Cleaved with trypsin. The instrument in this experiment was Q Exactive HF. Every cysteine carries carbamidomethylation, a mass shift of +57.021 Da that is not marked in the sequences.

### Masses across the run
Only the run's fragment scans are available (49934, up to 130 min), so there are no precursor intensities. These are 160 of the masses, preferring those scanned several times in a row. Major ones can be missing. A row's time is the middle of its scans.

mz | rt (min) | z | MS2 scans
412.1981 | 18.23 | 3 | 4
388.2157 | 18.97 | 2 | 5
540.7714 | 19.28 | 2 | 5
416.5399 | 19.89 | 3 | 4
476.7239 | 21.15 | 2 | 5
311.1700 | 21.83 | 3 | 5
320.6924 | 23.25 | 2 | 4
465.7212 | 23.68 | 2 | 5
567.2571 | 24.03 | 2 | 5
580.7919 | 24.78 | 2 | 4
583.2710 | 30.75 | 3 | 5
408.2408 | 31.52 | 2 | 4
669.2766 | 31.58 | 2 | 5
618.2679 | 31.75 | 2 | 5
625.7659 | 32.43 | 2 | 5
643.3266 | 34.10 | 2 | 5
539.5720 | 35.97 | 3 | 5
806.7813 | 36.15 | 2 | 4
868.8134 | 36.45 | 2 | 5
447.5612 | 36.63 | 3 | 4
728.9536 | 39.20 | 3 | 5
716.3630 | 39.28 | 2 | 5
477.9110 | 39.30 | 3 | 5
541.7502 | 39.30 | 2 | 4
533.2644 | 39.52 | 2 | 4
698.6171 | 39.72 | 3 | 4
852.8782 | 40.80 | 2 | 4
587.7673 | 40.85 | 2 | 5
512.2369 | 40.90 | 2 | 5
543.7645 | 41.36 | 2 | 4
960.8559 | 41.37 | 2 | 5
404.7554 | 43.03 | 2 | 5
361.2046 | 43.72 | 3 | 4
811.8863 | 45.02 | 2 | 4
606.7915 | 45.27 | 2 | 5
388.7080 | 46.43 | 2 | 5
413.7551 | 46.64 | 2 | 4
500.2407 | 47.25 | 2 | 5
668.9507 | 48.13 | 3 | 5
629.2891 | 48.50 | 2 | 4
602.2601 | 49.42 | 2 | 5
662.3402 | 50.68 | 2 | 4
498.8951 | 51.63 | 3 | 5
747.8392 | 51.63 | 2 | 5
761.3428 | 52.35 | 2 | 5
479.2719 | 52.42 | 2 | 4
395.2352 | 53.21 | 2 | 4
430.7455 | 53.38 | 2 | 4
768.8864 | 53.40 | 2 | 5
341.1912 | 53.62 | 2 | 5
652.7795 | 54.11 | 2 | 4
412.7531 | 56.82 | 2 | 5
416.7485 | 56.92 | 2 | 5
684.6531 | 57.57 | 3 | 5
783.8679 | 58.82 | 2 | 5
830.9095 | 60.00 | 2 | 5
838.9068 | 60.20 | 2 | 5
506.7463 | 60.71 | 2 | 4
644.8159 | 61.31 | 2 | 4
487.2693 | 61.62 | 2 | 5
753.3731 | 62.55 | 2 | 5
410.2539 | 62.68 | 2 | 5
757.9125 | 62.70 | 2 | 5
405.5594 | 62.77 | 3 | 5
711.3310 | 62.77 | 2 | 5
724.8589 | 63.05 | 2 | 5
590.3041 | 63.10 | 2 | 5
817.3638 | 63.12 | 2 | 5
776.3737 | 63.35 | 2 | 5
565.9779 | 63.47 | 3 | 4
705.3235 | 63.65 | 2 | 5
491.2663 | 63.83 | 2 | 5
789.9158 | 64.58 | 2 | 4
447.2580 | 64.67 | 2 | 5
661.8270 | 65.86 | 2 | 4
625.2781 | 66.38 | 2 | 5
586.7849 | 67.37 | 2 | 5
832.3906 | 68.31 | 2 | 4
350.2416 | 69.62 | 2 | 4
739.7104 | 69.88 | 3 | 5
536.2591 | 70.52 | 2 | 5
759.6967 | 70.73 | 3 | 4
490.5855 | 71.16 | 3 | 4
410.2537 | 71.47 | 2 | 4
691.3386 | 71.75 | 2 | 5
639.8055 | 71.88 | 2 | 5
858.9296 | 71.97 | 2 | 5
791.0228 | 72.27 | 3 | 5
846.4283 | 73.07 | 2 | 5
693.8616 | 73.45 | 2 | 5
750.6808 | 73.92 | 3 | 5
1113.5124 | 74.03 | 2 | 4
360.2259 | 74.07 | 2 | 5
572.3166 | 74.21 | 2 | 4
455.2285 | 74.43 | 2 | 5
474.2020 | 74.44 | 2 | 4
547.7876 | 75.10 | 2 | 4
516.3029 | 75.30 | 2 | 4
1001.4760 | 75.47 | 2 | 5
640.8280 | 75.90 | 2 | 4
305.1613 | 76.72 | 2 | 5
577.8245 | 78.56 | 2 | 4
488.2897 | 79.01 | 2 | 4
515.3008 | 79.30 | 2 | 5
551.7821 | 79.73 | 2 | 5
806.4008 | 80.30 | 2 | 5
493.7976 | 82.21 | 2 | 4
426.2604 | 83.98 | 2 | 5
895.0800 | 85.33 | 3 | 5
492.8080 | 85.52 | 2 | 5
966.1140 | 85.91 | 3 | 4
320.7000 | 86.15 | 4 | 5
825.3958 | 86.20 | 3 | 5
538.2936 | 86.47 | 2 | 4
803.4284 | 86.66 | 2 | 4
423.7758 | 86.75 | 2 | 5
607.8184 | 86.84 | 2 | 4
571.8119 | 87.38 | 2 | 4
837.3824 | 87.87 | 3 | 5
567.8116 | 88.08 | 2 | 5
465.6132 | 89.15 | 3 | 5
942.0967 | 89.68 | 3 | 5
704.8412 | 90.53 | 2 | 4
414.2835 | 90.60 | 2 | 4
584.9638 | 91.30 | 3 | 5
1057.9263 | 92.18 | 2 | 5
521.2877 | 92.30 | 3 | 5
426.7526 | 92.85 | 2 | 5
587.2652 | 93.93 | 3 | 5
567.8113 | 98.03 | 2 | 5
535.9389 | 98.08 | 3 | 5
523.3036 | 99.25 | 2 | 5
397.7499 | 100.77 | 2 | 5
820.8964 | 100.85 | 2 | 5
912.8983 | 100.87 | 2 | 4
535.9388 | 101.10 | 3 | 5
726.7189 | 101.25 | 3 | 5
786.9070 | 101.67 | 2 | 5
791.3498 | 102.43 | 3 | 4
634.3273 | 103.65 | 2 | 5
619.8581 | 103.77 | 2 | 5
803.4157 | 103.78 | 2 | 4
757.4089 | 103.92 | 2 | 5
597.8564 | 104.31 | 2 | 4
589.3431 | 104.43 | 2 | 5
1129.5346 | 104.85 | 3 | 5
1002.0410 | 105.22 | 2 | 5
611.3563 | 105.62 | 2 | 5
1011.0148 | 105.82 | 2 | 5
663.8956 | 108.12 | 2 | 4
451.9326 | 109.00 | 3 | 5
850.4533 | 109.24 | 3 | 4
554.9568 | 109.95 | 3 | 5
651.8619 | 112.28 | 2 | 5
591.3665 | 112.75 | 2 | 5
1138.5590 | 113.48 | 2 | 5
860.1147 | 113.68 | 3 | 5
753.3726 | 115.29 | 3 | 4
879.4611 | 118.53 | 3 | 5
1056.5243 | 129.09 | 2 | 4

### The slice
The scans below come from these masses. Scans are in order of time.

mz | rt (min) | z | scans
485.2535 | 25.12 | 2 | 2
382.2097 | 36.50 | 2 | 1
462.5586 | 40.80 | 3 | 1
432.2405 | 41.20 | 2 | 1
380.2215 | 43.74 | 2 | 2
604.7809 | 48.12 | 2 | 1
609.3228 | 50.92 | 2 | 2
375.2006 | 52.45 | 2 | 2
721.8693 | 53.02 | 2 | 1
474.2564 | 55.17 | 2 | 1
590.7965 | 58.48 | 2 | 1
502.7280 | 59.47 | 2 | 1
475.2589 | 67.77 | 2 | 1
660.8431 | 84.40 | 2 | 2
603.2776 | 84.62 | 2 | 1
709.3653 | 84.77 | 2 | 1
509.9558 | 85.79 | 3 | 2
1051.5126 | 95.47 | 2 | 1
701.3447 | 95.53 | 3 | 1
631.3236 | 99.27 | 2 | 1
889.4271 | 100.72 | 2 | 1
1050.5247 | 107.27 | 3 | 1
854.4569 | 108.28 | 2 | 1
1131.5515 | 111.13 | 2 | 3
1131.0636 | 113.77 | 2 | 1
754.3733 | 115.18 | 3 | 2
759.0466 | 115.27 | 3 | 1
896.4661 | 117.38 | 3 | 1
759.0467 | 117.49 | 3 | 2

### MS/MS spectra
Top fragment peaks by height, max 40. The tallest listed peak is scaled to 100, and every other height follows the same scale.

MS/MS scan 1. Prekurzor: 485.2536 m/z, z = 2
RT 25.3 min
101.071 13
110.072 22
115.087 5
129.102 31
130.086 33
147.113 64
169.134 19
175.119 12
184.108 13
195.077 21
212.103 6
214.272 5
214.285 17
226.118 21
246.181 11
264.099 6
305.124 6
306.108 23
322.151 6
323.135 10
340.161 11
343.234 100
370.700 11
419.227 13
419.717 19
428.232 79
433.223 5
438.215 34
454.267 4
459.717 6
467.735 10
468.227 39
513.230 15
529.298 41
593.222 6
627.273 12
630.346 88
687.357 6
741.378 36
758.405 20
Top candidate: NPQTGEPVK (0.99)
Assignments: {"y3": 343.234, "y6": 630.346, "y8^2": 428.232, "y1": 147.113, "y5": 529.298, "y7-NH3": 741.378, "y1-NH3": 130.086, "y1-H2O": 129.102, "int(PQ)": 226.118, "b2-NH3": 195.077, "y7": 758.405, "y8-NH3^2": 419.717, "int(PQTGE)": 513.230, "y8-H2O^2": 419.227, "a2": 184.108, "immonium Q": 101.071, "b6": 627.273, "y7-H2O^2": 370.700, "y2": 246.181, "b3": 340.161, "b3-NH3": 323.135, "b2": 212.103, "b3-H2O": 322.151, "y4-H2O": 454.267}

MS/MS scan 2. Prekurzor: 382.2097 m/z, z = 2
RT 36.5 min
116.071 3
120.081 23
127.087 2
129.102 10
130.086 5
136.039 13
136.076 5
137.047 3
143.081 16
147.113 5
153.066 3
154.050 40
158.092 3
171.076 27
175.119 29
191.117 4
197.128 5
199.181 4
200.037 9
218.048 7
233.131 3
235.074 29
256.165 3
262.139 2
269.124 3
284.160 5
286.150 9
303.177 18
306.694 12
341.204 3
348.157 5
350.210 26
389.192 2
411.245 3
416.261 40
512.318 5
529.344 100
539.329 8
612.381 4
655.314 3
Top candidate: M(+15.99)SIAGLR (0.25)
Assignments: {"y5": 529.344, "y4": 416.261, "y1": 175.119, "b2": 235.074, "b2-CH4SO": 171.076, "precursor-CH4SO^2": 350.210, "b3": 348.157, "b3-CH4SO": 284.160, "y5-NH3": 512.318, "y1-NH3": 158.092}

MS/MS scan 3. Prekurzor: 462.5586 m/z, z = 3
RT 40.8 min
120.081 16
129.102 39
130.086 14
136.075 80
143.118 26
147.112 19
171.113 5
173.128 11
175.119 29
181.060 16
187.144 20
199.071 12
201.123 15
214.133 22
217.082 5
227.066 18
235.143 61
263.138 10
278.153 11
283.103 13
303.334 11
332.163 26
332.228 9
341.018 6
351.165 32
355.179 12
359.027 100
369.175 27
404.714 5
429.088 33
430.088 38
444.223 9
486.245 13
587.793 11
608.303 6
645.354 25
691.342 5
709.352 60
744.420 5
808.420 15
Top candidate: EDGIYVTM(+15.99)EGKK (0.99)
Assignments: {"immonium Y": 136.075, "y6": 709.352, "y1-H2O": 129.102, "y6-CH4SO": 645.354, "y1": 147.112, "b2-H2O": 227.066, "y7": 808.420, "y1-NH3": 130.086, "y8^2": 486.245, "y6^2": 355.179, "y3": 332.228, "y5": 608.303, "y7-CH4SO": 744.420, "a2": 217.082, "y6-H2O": 691.342, "y7^2": 404.714}

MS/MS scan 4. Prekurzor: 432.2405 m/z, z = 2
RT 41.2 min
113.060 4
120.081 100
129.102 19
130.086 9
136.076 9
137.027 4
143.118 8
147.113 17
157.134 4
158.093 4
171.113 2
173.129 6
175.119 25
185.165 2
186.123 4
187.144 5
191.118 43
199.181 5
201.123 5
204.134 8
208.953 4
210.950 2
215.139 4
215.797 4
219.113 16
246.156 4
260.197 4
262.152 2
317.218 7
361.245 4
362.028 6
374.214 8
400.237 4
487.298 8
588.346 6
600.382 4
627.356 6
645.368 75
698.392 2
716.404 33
Top candidate: FAGTIQAR (0.99)
Assignments: {"immonium F": 120.081, "y6": 645.368, "a2": 191.118, "y7": 716.404, "y1": 175.119, "b2": 219.113, "y4": 487.298, "y3": 374.214, "y5": 588.346, "y6-H2O": 627.356, "int(TI-CO)": 187.144, "y2": 246.156, "int(TI)": 215.139, "y1-NH3": 158.093, "y7-H2O": 698.392}

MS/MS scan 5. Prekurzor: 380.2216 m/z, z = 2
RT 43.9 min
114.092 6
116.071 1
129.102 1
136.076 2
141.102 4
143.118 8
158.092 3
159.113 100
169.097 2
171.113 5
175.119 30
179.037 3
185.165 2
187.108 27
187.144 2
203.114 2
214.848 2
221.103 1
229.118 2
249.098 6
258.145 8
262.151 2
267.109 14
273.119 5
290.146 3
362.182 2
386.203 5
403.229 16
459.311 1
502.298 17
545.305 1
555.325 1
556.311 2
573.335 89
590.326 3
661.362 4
Top candidate: SVAVLDR (0.99)
Assignments: {"a2": 159.113, "y5": 573.335, "y1": 175.119, "b2": 187.108, "y4": 502.298, "y3": 403.229, "int(VA-CO)": 143.118, "b3": 258.145, "int(VA)": 171.113, "y2-NH3": 273.119, "y3-NH3": 386.203, "y2": 290.146, "y1-NH3": 158.092, "int(LD)": 229.118, "y5-NH3": 556.311, "b2-H2O": 169.097, "y5-H2O": 555.325}

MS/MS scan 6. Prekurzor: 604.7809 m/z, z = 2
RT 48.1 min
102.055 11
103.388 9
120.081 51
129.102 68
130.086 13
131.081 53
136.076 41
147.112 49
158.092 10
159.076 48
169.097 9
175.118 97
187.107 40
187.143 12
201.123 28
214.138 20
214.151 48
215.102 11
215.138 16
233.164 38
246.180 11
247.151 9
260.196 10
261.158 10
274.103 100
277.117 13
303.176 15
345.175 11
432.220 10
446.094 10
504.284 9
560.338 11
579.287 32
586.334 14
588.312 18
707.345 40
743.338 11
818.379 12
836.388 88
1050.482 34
Top candidate: SADVEQFEQR (0.99)
Assignments: {"b3": 274.103, "y1": 175.118, "y6": 836.388, "a2": 131.081, "immonium F": 120.081, "b2": 159.076, "int(DV-CO)": 187.107, "y5": 707.345, "y8": 1050.482, "y4": 579.287, "y2": 303.176, "int(FE)": 277.117, "y6-H2O": 818.379, "int(DV)": 215.102, "immonium E": 102.055, "y3": 432.220, "y1-NH3": 158.092}

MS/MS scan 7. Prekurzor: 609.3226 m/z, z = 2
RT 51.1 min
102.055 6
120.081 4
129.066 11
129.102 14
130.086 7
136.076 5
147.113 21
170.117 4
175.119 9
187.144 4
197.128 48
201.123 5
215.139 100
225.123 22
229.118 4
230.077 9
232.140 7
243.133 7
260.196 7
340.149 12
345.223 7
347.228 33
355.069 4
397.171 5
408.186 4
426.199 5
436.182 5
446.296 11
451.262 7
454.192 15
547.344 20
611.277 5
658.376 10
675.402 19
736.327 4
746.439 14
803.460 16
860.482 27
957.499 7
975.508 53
Top candidate: EIDGGAQTVSLK (0.99)
Assignments: {"a2": 215.139, "y10": 975.508, "y3": 347.228, "y9": 860.482, "b2-H2O": 225.123, "y1": 147.113, "y5": 547.344, "y6": 675.402, "y8": 803.460, "b5-H2O": 454.192, "y1-H2O": 129.102, "y7": 746.439, "b3-H2O": 340.149, "int(GA)": 129.066, "y4": 446.296, "y6-NH3": 658.376, "int(DGG)": 230.077, "b2": 243.133, "y1-NH3": 130.086, "y2": 260.196, "y10-H2O": 957.499, "a1": 102.055, "b4-H2O": 397.171, "int(TV)": 201.123, "int(ID)": 229.118}

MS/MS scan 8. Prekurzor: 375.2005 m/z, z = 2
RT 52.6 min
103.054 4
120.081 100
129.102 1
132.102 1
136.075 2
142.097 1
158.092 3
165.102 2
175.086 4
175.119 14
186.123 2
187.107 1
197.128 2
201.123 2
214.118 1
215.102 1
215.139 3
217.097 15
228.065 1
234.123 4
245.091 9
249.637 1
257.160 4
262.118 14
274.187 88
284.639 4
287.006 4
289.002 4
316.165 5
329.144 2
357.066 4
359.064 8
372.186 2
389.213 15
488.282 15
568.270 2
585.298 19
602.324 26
Top candidate: FGGVDVR (0.90)
Assignments: {"immonium F": 120.081, "y2": 274.187, "y6": 602.324, "y6-NH3": 585.298, "y4": 488.282, "y3": 389.213, "y1": 175.119, "b3": 262.118, "a3": 234.123, "y2-NH3": 257.160, "y1-NH3": 158.092, "y3-NH3": 372.186, "int(GGVD)": 329.144, "int(GGV)": 214.118, "int(VD)": 215.102, "int(VD-CO)": 187.107}

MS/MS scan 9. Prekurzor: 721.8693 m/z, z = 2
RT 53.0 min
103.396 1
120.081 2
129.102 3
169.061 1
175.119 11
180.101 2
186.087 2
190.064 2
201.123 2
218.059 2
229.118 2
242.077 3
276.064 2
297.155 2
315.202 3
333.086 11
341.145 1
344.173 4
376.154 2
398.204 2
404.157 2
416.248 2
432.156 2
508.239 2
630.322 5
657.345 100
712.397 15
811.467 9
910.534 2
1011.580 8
Top candidate: GCDVTVVPAQTPAK (0.99)
Assignments: {"y7": 712.397, "b3": 333.086, "y8": 811.467, "y10": 1011.580, "y3": 315.202, "y1-H2O": 129.102, "y9": 910.534, "b2": 218.059, "y2-NH3": 201.123, "a4": 404.157, "int(PAQ)": 297.155, "y4": 416.248, "b4": 432.156, "a2": 190.064, "int(PAQT)": 398.204}

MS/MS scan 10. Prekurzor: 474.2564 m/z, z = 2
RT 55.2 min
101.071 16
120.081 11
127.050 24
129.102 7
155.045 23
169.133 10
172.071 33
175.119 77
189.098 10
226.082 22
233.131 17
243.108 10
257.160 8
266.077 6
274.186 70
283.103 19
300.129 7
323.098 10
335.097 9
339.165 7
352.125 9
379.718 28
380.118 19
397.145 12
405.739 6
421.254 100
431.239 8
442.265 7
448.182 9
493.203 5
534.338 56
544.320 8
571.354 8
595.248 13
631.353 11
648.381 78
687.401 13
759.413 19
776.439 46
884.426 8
Top candidate: GNQNLFVR (0.99)
Assignments: {"y3": 421.254, "y5": 648.381, "y1": 175.119, "y2": 274.186, "y4": 534.338, "y6": 776.439, "b2": 172.071, "b2-NH3": 155.045, "y6-NH3": 759.413, "b3-NH3": 283.103, "immonium Q": 101.071, "b4-NH3": 397.145, "y5-NH3": 631.353, "immonium F": 120.081, "int(NQ)": 243.108, "y2-NH3": 257.160, "b3": 300.129}

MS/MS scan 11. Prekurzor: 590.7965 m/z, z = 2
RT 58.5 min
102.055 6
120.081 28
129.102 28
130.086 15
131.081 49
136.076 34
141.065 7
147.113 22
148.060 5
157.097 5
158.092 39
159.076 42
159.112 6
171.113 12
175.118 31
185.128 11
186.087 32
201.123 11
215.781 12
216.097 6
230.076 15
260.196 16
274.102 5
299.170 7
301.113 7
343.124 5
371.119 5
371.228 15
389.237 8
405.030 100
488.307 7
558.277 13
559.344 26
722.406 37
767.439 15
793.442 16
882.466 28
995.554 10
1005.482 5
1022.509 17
Top candidate: SADNAYAVELK (0.99)
Assignments: {"a2": 131.081, "b2": 159.076, "int(NA-CO)": 158.092, "y6": 722.406, "immonium Y": 136.076, "int(NA)": 186.087, "y1-H2O": 129.102, "y5": 559.344, "y1": 147.113, "y9": 1022.509, "y2": 260.196, "y7": 793.442, "y3-H2O": 371.228, "int(DN)": 230.076, "y1-NH3": 130.086, "int(AV)": 171.113, "y3": 389.237, "b2-H2O": 141.065, "int(ADN)": 301.113, "y4": 488.307, "immonium E": 102.055, "y9-NH3": 1005.482, "b3": 274.102, "b4-NH3": 371.119}

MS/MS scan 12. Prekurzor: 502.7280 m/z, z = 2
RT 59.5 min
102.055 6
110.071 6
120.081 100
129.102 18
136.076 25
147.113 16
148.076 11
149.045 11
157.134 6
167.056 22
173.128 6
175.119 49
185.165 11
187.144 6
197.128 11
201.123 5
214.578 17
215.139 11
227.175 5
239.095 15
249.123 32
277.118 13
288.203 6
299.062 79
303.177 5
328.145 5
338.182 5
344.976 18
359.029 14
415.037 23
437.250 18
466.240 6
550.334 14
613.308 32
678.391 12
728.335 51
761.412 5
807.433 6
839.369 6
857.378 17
Top candidate: FEDFYQR (0.99)
Assignments: {"immonium F": 120.081, "y5": 728.335, "y1": 175.119, "y4": 613.308, "a2": 249.123, "immonium Y": 136.076, "y6": 857.378, "b2": 277.118, "y6-H2O": 839.369, "immonium E": 102.055, "y3": 466.240, "y2": 303.177}

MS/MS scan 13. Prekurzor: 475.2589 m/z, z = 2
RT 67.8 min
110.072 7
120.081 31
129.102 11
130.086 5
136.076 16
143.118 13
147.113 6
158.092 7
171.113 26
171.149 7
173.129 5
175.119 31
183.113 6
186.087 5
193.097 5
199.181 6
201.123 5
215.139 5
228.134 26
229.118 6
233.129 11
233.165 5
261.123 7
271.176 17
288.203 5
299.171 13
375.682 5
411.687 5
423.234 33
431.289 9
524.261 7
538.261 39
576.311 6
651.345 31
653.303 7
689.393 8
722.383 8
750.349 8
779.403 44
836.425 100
Top candidate: LGGAIDFTR (0.99)
Assignments: {"y8": 836.425, "y7": 779.403, "y4": 538.261, "y3": 423.234, "y1": 175.119, "y5": 651.345, "immonium F": 120.081, "b3": 228.134, "b2": 171.113, "a4": 271.176, "a2": 143.118, "b4": 299.171, "y6": 722.383, "y4-NH3^2": 261.123, "y1-NH3": 158.092, "int(ID)": 229.118, "int(ID-CO)": 201.123, "int(GGA)": 186.087}

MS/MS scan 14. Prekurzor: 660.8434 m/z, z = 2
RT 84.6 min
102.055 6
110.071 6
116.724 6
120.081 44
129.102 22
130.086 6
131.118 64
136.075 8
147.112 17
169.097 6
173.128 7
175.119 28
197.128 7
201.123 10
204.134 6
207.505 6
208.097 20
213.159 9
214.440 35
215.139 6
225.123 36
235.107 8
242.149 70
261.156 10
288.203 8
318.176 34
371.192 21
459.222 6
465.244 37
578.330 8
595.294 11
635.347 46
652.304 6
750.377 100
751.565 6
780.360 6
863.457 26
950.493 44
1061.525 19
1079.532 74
Top candidate: LQESLN(+0.98)GLFGGGK (0.99)
Assignments: {"y8": 750.377, "y11": 1079.532, "b2": 242.149, "y7": 635.347, "y10": 950.493, "immonium F": 120.081, "y5": 465.244, "b2-NH3": 225.123, "y4": 318.176, "y9": 863.457, "y1-H2O": 129.102, "b3": 371.192, "y11-H2O": 1061.525, "y1": 147.112, "y12-H2O^2": 595.294, "int(SL)": 201.123, "y3": 261.156, "y6": 578.330, "int(SL-CO)": 173.128, "immonium E": 102.055, "y1-NH3": 130.086, "y2": 204.134}

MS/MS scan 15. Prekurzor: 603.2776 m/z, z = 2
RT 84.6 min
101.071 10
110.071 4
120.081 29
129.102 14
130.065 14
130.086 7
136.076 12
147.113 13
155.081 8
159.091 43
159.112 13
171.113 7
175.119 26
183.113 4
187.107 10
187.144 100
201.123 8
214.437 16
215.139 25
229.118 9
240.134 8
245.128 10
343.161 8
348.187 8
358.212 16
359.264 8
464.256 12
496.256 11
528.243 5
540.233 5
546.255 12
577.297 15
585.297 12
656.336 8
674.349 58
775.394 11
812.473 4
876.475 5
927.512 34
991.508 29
Top candidate: EDWTPPFADK (0.90)
Assignments: {"y6": 674.349, "immonium W": 159.091, "immonium F": 120.081, "y5": 577.297, "y1-H2O": 129.102, "y1": 147.113, "y7": 775.394, "y6-H2O": 656.336, "y1-NH3": 130.086, "int(PPFAD)": 528.243}

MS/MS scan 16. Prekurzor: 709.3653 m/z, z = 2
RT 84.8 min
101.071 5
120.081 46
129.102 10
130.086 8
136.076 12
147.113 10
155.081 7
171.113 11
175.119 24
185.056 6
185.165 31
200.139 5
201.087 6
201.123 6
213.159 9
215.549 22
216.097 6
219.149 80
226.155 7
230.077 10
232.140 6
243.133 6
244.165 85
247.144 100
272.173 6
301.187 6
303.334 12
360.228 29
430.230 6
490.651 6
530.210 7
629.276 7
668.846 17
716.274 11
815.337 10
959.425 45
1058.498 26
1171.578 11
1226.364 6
Top candidate: FVLVAEDDVADPK (0.99)
Assignments: {"b2": 247.144, "y2": 244.165, "a2": 219.149, "immonium F": 120.081, "y9": 959.425, "int(VL-CO)": 185.165, "b3": 360.228, "y10": 1058.498, "y11": 1171.578, "int(VA)": 171.113, "y1": 147.113, "y1-H2O": 129.102, "int(VL)": 213.159, "y1-NH3": 130.086, "y2-H2O": 226.155, "y4": 430.230, "int(AE)": 201.087}

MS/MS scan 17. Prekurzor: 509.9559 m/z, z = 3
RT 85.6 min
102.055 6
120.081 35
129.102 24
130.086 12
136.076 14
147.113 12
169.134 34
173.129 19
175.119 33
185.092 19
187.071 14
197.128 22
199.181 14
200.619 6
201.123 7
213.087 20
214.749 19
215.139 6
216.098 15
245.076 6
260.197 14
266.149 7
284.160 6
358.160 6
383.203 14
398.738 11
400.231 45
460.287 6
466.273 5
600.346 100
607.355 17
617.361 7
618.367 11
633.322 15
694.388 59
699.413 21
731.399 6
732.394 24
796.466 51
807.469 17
Top candidate: FKDEIVPVSIPQR (0.99)
Assignments: {"y5": 600.346, "y7": 796.466, "y3": 400.231, "immonium F": 120.081, "int(VP-CO)": 169.134, "y1": 175.119, "b6": 732.394, "int(VP)": 197.128, "y6": 699.413, "int(SI-CO)": 173.129, "b5": 633.322, "y3-NH3": 383.203, "y7^2": 398.738, "int(SI)": 201.123, "int(PVS-H2O)": 266.149, "int(DE)": 245.076, "y3^2": 200.619, "int(PVS)": 284.160, "immonium E": 102.055, "int(DEI)": 358.160}

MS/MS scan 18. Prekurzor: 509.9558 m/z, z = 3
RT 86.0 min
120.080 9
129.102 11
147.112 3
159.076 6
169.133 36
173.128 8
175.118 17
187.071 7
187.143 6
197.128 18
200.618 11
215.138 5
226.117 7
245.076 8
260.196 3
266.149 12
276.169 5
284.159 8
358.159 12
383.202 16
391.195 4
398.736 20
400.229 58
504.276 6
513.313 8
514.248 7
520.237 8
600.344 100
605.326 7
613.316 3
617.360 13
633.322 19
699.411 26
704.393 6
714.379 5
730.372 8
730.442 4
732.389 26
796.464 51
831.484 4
Same precursor as scan 17 and at about the same time. Shared peaks include that scan's b6, y1, y3, y3^2, y5, y6, y7 and y7^2.
Top candidate: FKDEIVPVSIPQR (0.99)
Assignments: {"y5": 600.344, "y3": 400.229, "y7": 796.464, "int(VP-CO)": 169.133, "b6": 732.389, "y6": 699.411, "y7^2": 398.736, "b5": 633.322, "int(VP)": 197.128, "y1": 175.118, "y3-NH3": 383.202, "int(DEI)": 358.159, "int(PVS-H2O)": 266.149, "y3^2": 200.618, "immonium F": 120.080, "int(PVS)": 284.159, "int(DE)": 245.076, "b4": 520.237, "y4": 513.313, "a5": 605.326, "int(PQ)": 226.117, "precursor-NH3^3": 504.276, "a6": 704.393, "b2": 276.169, "b6-H2O": 714.379, "b3": 391.195}

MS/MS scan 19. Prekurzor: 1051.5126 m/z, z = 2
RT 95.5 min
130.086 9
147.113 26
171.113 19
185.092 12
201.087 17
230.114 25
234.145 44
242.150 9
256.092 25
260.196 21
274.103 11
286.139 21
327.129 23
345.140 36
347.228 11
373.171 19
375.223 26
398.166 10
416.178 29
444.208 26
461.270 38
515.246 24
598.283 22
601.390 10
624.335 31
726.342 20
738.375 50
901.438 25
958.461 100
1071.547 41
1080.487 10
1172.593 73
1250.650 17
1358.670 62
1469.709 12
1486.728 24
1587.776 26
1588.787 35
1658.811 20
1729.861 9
Top candidate: VADSAATQWTLGYNYNLSK (0.99)
Assignments: {"y8": 958.461, "y10": 1172.593, "y11": 1358.670, "y6": 738.375, "y2": 234.145, "y9": 1071.547, "y4": 461.270, "int(ADSA)": 345.140, "y13 isotope": 1588.787, "y5": 624.335, "y1": 147.113, "b5": 444.208, "y13": 1587.776, "int(TQ)": 230.114, "y7": 901.438, "int(ADS-H2O)": 256.092, "b6": 515.246, "y12": 1486.728, "b7-H2O": 598.283, "b3": 286.139, "y14": 1658.811, "b8-H2O": 726.342, "b4": 373.171, "b2": 171.113, "y12-NH3": 1469.709, "y3": 347.228, "int(ADS)": 274.103, "y1-NH3": 130.086, "y15": 1729.861}

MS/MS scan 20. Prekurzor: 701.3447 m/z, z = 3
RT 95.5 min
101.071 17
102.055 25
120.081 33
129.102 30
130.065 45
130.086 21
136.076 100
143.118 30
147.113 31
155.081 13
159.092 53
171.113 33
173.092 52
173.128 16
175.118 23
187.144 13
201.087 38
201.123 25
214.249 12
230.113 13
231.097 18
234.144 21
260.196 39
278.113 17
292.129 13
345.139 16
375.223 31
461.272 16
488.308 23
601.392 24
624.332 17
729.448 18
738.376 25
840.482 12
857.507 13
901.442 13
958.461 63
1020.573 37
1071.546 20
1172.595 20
The same neutral mass as scan 19, in a different charge state and at about the same time. Recurring here: that scan's y2, y4, y5, y6, y7, y8, y9 and y10.
Top candidate: VADSAATQWTLGYNYNLSK (0.99)
Assignments: {"immonium Y": 136.076, "y8": 958.461, "immonium W": 159.092, "int(AT)": 173.092, "b2": 171.113, "y1": 147.113, "a2": 143.118, "y1-H2O": 129.102, "y6": 738.376, "int(LS)": 201.123, "y2": 234.144, "y1-NH3": 130.086, "y10": 1172.595, "y9": 1071.546, "immonium Q": 101.071, "y5": 624.332, "int(YN)": 278.113, "int(LS-CO)": 173.128, "int(ADSA)": 345.139, "y4": 461.272, "y7": 901.442, "int(AT-H2O)": 155.081, "int(TQ)": 230.113}

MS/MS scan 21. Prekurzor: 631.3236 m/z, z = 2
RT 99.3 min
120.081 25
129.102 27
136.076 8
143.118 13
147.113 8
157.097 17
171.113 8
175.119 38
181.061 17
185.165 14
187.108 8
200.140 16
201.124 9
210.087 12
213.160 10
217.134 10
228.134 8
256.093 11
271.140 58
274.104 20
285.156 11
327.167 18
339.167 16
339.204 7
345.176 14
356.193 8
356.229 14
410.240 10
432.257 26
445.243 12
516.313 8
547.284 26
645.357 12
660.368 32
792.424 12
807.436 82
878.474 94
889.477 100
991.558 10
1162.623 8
Top candidate: ESGVPFELLDR (0.99)
Assignments: {"y7": 889.477, "y1": 175.119, "immonium F": 120.081, "b3": 274.104, "y7^2": 445.243, "y5": 645.357, "y6": 792.424, "b3-H2O": 256.093, "y4": 516.313}
Probable co-eluting peptide: VGNLAFLDVTGR/2 at m/z 631.35, with b2 157.097, b3 271.140, y4 432.257, y5 547.284, y6 660.368, y7 807.436, y8 878.474, y9 991.558, y11 1162.623

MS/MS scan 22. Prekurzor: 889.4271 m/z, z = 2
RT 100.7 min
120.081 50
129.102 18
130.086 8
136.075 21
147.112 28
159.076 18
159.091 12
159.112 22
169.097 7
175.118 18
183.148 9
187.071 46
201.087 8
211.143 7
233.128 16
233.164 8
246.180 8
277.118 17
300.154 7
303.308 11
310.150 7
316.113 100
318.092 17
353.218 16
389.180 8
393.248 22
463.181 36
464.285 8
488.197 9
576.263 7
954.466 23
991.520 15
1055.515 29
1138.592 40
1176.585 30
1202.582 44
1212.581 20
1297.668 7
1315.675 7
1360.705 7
Top candidate: DAEFLFTSM(+15.99)QQAFVK (0.99)
Assignments: {"b3": 316.113, "immonium F": 120.081, "b2": 187.071, "y10": 1202.582, "y10-CH4SO": 1138.592, "b4": 463.181, "y9": 1055.515, "y1": 147.112, "y8": 954.466, "y3": 393.248, "a2": 159.076, "y1-H2O": 129.102, "int(EF)": 277.118, "y9-CH4SO": 991.520, "y2": 246.180, "int(AE)": 201.087, "y1-NH3": 130.086, "y4": 464.285, "b5": 576.263, "y11": 1315.675}

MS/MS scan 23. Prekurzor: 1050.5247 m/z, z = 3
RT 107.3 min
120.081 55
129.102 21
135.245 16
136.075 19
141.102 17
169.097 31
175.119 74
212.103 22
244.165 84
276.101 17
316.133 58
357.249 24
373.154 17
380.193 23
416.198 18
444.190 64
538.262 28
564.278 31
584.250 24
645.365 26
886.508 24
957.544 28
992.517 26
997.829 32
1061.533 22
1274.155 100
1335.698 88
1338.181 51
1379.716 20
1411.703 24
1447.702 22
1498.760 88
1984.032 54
Top candidate: GTPAM(+15.99)GAPDLTHPGAFIYGSSFAQLQQTIR via the M+1 peak (0.90)
Assignments: {"y23^2": 1274.155, "y12": 1335.698, "y13": 1498.760, "y1": 175.119, "int(PAM(+15.99)GA)": 444.190, "int(PAM(+15.99))": 316.133, "immonium F": 120.081, "y18": 1984.032, "y25^2": 1338.181, "int(PDLTH)": 564.278, "int(PA)": 169.097, "b7-CH4SO": 538.262, "y8": 957.544, "y5": 645.365, "y18^2": 992.517, "y26^2": 1411.703, "y7": 886.508, "b7-H2O": 584.250, "immonium Y": 136.075, "int(PA-CO)": 141.102, "int(PAM(+15.99)G)": 373.154, "int(AM(+15.99)G)": 276.101}

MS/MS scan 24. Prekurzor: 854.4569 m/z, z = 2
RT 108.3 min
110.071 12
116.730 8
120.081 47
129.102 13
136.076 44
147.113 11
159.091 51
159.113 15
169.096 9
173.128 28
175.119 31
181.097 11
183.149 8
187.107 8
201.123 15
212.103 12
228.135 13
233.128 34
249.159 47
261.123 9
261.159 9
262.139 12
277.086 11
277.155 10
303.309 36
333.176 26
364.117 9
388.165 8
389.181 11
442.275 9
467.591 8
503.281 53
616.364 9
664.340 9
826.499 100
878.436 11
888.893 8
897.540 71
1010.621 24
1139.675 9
Top candidate: LYGSM(+15.99)ELAPLIGLADK via the M+1 peak (0.99)
Assignments: {"y8": 826.499, "y9": 897.540, "y5": 503.281, "a2": 249.159, "immonium Y": 136.076, "y3": 333.176, "y10": 1010.621, "y1-H2O": 129.102, "y2": 262.139, "int(M(+15.99)E)": 277.086, "y1": 147.113, "b2": 277.155, "int(SM(+15.99)E)": 364.117, "int(AP)": 169.096, "y11": 1139.675, "y6": 616.364}

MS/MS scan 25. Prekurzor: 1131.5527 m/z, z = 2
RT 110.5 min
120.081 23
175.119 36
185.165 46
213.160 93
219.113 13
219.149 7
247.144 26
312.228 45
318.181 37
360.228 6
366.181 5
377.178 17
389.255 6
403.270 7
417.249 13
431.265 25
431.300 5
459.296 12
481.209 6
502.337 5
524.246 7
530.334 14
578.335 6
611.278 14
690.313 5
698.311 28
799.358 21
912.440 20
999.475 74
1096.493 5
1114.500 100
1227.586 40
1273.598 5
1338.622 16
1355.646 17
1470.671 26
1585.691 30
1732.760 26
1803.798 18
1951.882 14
Top candidate: VIVFAFDDQIN(+0.98)SLTSSFSDR (0.99)
Assignments: {"y10": 1114.500, "b2": 213.160, "y9": 999.475, "a2": 185.165, "b3": 312.228, "y11": 1227.586, "int(VFA)": 318.181, "y1": 175.119, "y14": 1585.691, "y6": 698.311, "int(VF)": 247.144, "y13": 1470.671, "y15": 1732.760, "int(IVFA)": 431.265, "immonium F": 120.081, "y7": 799.358, "y8": 912.440, "y16": 1803.798, "y3": 377.178, "y12": 1355.646, "y12-NH3": 1338.622, "y5": 611.278, "b5": 530.334, "int(FA)": 219.113, "b4": 459.296, "y4": 524.246, "int(VF-CO)": 219.149, "int(IVF)": 360.228, "int(FAFD)": 481.209, "int(FAF)": 366.181, "a5": 502.337, "a4": 431.300, "y10-H2O": 1096.493}

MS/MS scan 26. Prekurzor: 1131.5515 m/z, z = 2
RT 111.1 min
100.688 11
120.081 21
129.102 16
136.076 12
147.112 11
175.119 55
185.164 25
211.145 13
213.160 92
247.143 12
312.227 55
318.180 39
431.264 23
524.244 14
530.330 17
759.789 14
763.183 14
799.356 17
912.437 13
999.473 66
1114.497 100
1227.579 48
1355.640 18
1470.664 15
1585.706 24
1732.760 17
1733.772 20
Same precursor as scan 25. Recurring here: scan 25's y8, y9, y10, y11, y12, y13, y14 and y15.
Top candidate: VIVFAFDDQIN(+0.98)SLTSSFSDR (0.99)
Assignments: {"y10": 1114.497, "b2": 213.160, "y9": 999.473, "y1": 175.119, "b3": 312.227, "y11": 1227.579, "int(VFA)": 318.180, "a2": 185.164, "y14": 1585.706, "int(IVFA)": 431.264, "immonium F": 120.081, "y15 isotope": 1733.772, "y12": 1355.640, "y15": 1732.760, "b5": 530.330, "y7": 799.356, "y13": 1470.664, "y4": 524.244, "y8": 912.437, "int(VF)": 247.143}

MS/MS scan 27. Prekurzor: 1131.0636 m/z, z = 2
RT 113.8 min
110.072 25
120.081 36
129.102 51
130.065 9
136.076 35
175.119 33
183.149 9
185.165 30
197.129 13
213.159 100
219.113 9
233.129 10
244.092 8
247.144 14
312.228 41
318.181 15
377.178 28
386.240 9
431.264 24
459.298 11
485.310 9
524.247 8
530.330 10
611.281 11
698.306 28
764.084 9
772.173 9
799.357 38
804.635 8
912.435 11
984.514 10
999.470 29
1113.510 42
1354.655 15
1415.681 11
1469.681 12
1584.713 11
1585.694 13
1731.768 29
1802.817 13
Relative to scan 26, the neutral mass is about 0.98 Da lighter. The peaks in common include scan 26's b2, b3, b5, y1, y4, y7, y8 and y9. Shifted by that mass: scan 26's y10 to 1113.510, y12 to 1354.655, y13 to 1469.681, y14 to 1584.713, y15 to 1731.768.
Top candidate: VIVFAFDDQINSLTSSFSDR (0.99)
Assignments: {"b2": 213.159, "y10": 1113.510, "b3": 312.228, "y7": 799.357, "immonium F": 120.081, "y1": 175.119, "a2": 185.165, "y15": 1731.768, "y9": 999.470, "y3": 377.178, "y6": 698.306, "int(IVFA)": 431.264, "y12": 1354.655, "int(VFA)": 318.181, "int(VF)": 247.144, "y16": 1802.817, "y13": 1469.681, "y8": 912.435, "b4": 459.298, "y5": 611.281, "y14": 1584.713, "b5": 530.330, "int(FA)": 219.113, "y4": 524.247, "int(DQ)": 244.092}

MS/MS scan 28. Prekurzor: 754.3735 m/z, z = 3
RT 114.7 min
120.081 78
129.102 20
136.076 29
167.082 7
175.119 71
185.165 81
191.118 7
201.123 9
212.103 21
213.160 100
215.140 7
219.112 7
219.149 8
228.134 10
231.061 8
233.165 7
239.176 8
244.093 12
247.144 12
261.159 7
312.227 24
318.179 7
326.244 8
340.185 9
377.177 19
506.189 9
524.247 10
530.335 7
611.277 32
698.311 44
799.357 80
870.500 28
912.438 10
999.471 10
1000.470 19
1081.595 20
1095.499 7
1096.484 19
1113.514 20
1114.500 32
The same neutral mass as scan 27, at another charge. Recurring here: that scan's y3, y4, y5, y6, y7, y8, y9 and y10.
Top candidate: VIVFAFDDQINSLTSSFSDR (0.99)
Assignments: {"b2": 213.160, "a2": 185.165, "y7": 799.357, "immonium F": 120.081, "y1": 175.119, "y6": 698.311, "y5": 611.277, "b3": 312.227, "y10": 1113.514, "y10-NH3": 1096.484, "y3": 377.177, "int(DQ)": 244.093, "int(VF)": 247.144, "y8": 912.438, "y4": 524.247, "int(IN)": 228.134, "y9": 999.471, "int(SL)": 201.123, "int(FDDQ)": 506.189, "int(DD)": 231.061, "int(VF-CO)": 219.149, "y10-H2O": 1095.499, "int(FA)": 219.112, "int(LT)": 215.140, "b5": 530.335, "int(VFA)": 318.179, "int(FA-CO)": 191.118}

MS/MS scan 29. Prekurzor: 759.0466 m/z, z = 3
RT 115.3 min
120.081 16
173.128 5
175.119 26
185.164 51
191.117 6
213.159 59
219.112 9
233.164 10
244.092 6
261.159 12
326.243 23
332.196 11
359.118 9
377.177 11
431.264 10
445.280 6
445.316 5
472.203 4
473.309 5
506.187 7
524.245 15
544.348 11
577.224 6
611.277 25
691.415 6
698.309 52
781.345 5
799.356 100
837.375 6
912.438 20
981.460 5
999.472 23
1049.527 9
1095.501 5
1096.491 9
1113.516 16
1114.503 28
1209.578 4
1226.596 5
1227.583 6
Top candidate: not identified

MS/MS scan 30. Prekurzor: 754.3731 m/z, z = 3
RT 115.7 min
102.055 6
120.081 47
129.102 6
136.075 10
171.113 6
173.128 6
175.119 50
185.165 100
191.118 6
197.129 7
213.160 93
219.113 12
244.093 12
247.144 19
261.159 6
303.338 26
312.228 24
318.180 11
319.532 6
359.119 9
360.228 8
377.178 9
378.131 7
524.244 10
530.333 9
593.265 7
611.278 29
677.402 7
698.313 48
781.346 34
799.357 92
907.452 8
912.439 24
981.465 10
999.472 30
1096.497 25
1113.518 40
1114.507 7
The same precursor as scan 28. Recurring here: that scan's y3, y4, y5, y6, y7, y8, y9 and y10.
Top candidate: VIVFAFDDQINSLTSSFSDR (0.99)
Assignments: {"a2": 185.165, "b2": 213.160, "y7": 799.357, "y1": 175.119, "y6": 698.313, "immonium F": 120.081, "y10": 1113.518, "y7-H2O": 781.346, "y9": 999.472, "y5": 611.278, "y10-NH3": 1096.497, "b3": 312.228, "y8": 912.439, "int(VF)": 247.144, "int(DQ)": 244.093, "int(FA)": 219.113, "int(VFA)": 318.180, "y9-H2O": 981.465, "y4": 524.244, "y3": 377.178, "int(DDQ)": 359.119, "b5": 530.333, "int(IVF)": 360.228, "b8": 907.452, "b6": 677.402, "y5-H2O": 593.265, "int(FDD)": 378.131, "int(FA-CO)": 191.118}

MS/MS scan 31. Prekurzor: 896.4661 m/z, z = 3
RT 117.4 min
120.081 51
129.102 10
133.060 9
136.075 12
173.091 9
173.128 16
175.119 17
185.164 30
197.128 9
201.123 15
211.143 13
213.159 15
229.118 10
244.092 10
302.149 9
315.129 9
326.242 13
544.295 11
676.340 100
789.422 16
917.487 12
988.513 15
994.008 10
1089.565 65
Top candidate: ATNN(+0.98)GVTGLINPFGQITAQIPQFER (0.65); ATN(+0.98)NGVTGLINPFGQITAQIPQFER (0.10); ATNNGVTGLIN(+0.98)PFGQITAQIPQFER (0.10)
Assignments under the best match: {"y5": 676.340, "y9": 1089.565, "immonium F": 120.081, "y1": 175.119, "int(VT-CO)": 173.128, "y6": 789.422, "y8": 988.513, "int(VT)": 201.123, "int(IP)": 211.143, "y7": 917.487, "int(PFG)": 302.149, "b2": 173.091}

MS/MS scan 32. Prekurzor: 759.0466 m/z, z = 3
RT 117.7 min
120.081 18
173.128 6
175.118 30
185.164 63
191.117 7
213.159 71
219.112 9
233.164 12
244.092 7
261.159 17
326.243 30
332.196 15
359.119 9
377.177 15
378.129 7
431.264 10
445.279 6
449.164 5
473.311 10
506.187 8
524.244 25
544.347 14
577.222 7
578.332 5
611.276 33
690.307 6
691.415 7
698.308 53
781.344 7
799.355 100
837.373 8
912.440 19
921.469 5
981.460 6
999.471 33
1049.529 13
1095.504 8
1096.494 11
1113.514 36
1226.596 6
Top candidate: no peptide assigned

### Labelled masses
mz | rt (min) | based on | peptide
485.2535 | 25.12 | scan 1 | NPQTGEPVK
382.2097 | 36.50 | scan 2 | M(+15.99)SIAGLR (only a guess)
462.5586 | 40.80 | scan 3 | EDGIYVTM(+15.99)EGKK
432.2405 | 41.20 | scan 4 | FAGTIQAR
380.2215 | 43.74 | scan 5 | SVAVLDR
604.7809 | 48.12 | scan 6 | SADVEQFEQR
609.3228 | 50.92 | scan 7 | EIDGGAQTVSLK
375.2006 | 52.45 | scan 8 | FGGVDVR
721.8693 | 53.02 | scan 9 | GCDVTVVPAQTPAK
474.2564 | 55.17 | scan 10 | GNQNLFVR
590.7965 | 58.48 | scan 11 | SADNAYAVELK
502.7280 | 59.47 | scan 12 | FEDFYQR
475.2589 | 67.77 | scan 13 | LGGAIDFTR
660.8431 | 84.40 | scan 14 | LQESLN(+0.98)GLFGGGK
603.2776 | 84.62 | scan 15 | EDWTPPFADK
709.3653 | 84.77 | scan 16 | FVLVAEDDVADPK
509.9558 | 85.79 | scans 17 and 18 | FKDEIVPVSIPQR
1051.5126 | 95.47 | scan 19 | VADSAATQWTLGYNYNLSK
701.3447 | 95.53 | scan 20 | VADSAATQWTLGYNYNLSK
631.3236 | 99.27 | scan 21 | ESGVPFELLDR
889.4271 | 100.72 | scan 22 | DAEFLFTSM(+15.99)QQAFVK
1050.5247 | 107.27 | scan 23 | GTPAM(+15.99)GAPDLTHPGAFIYGSSFAQLQQTIR via the M+1 peak
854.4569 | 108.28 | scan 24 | LYGSM(+15.99)ELAPLIGLADK via the M+1 peak
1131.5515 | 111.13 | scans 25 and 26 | VIVFAFDDQIN(+0.98)SLTSSFSDR
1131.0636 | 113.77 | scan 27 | VIVFAFDDQINSLTSSFSDR
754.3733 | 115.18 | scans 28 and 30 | VIVFAFDDQINSLTSSFSDR
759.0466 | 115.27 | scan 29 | unlabelled
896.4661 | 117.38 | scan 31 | ATNN(+0.98)GVTGLINPFGQITAQIPQFER (uncertain)
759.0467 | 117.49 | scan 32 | unlabelled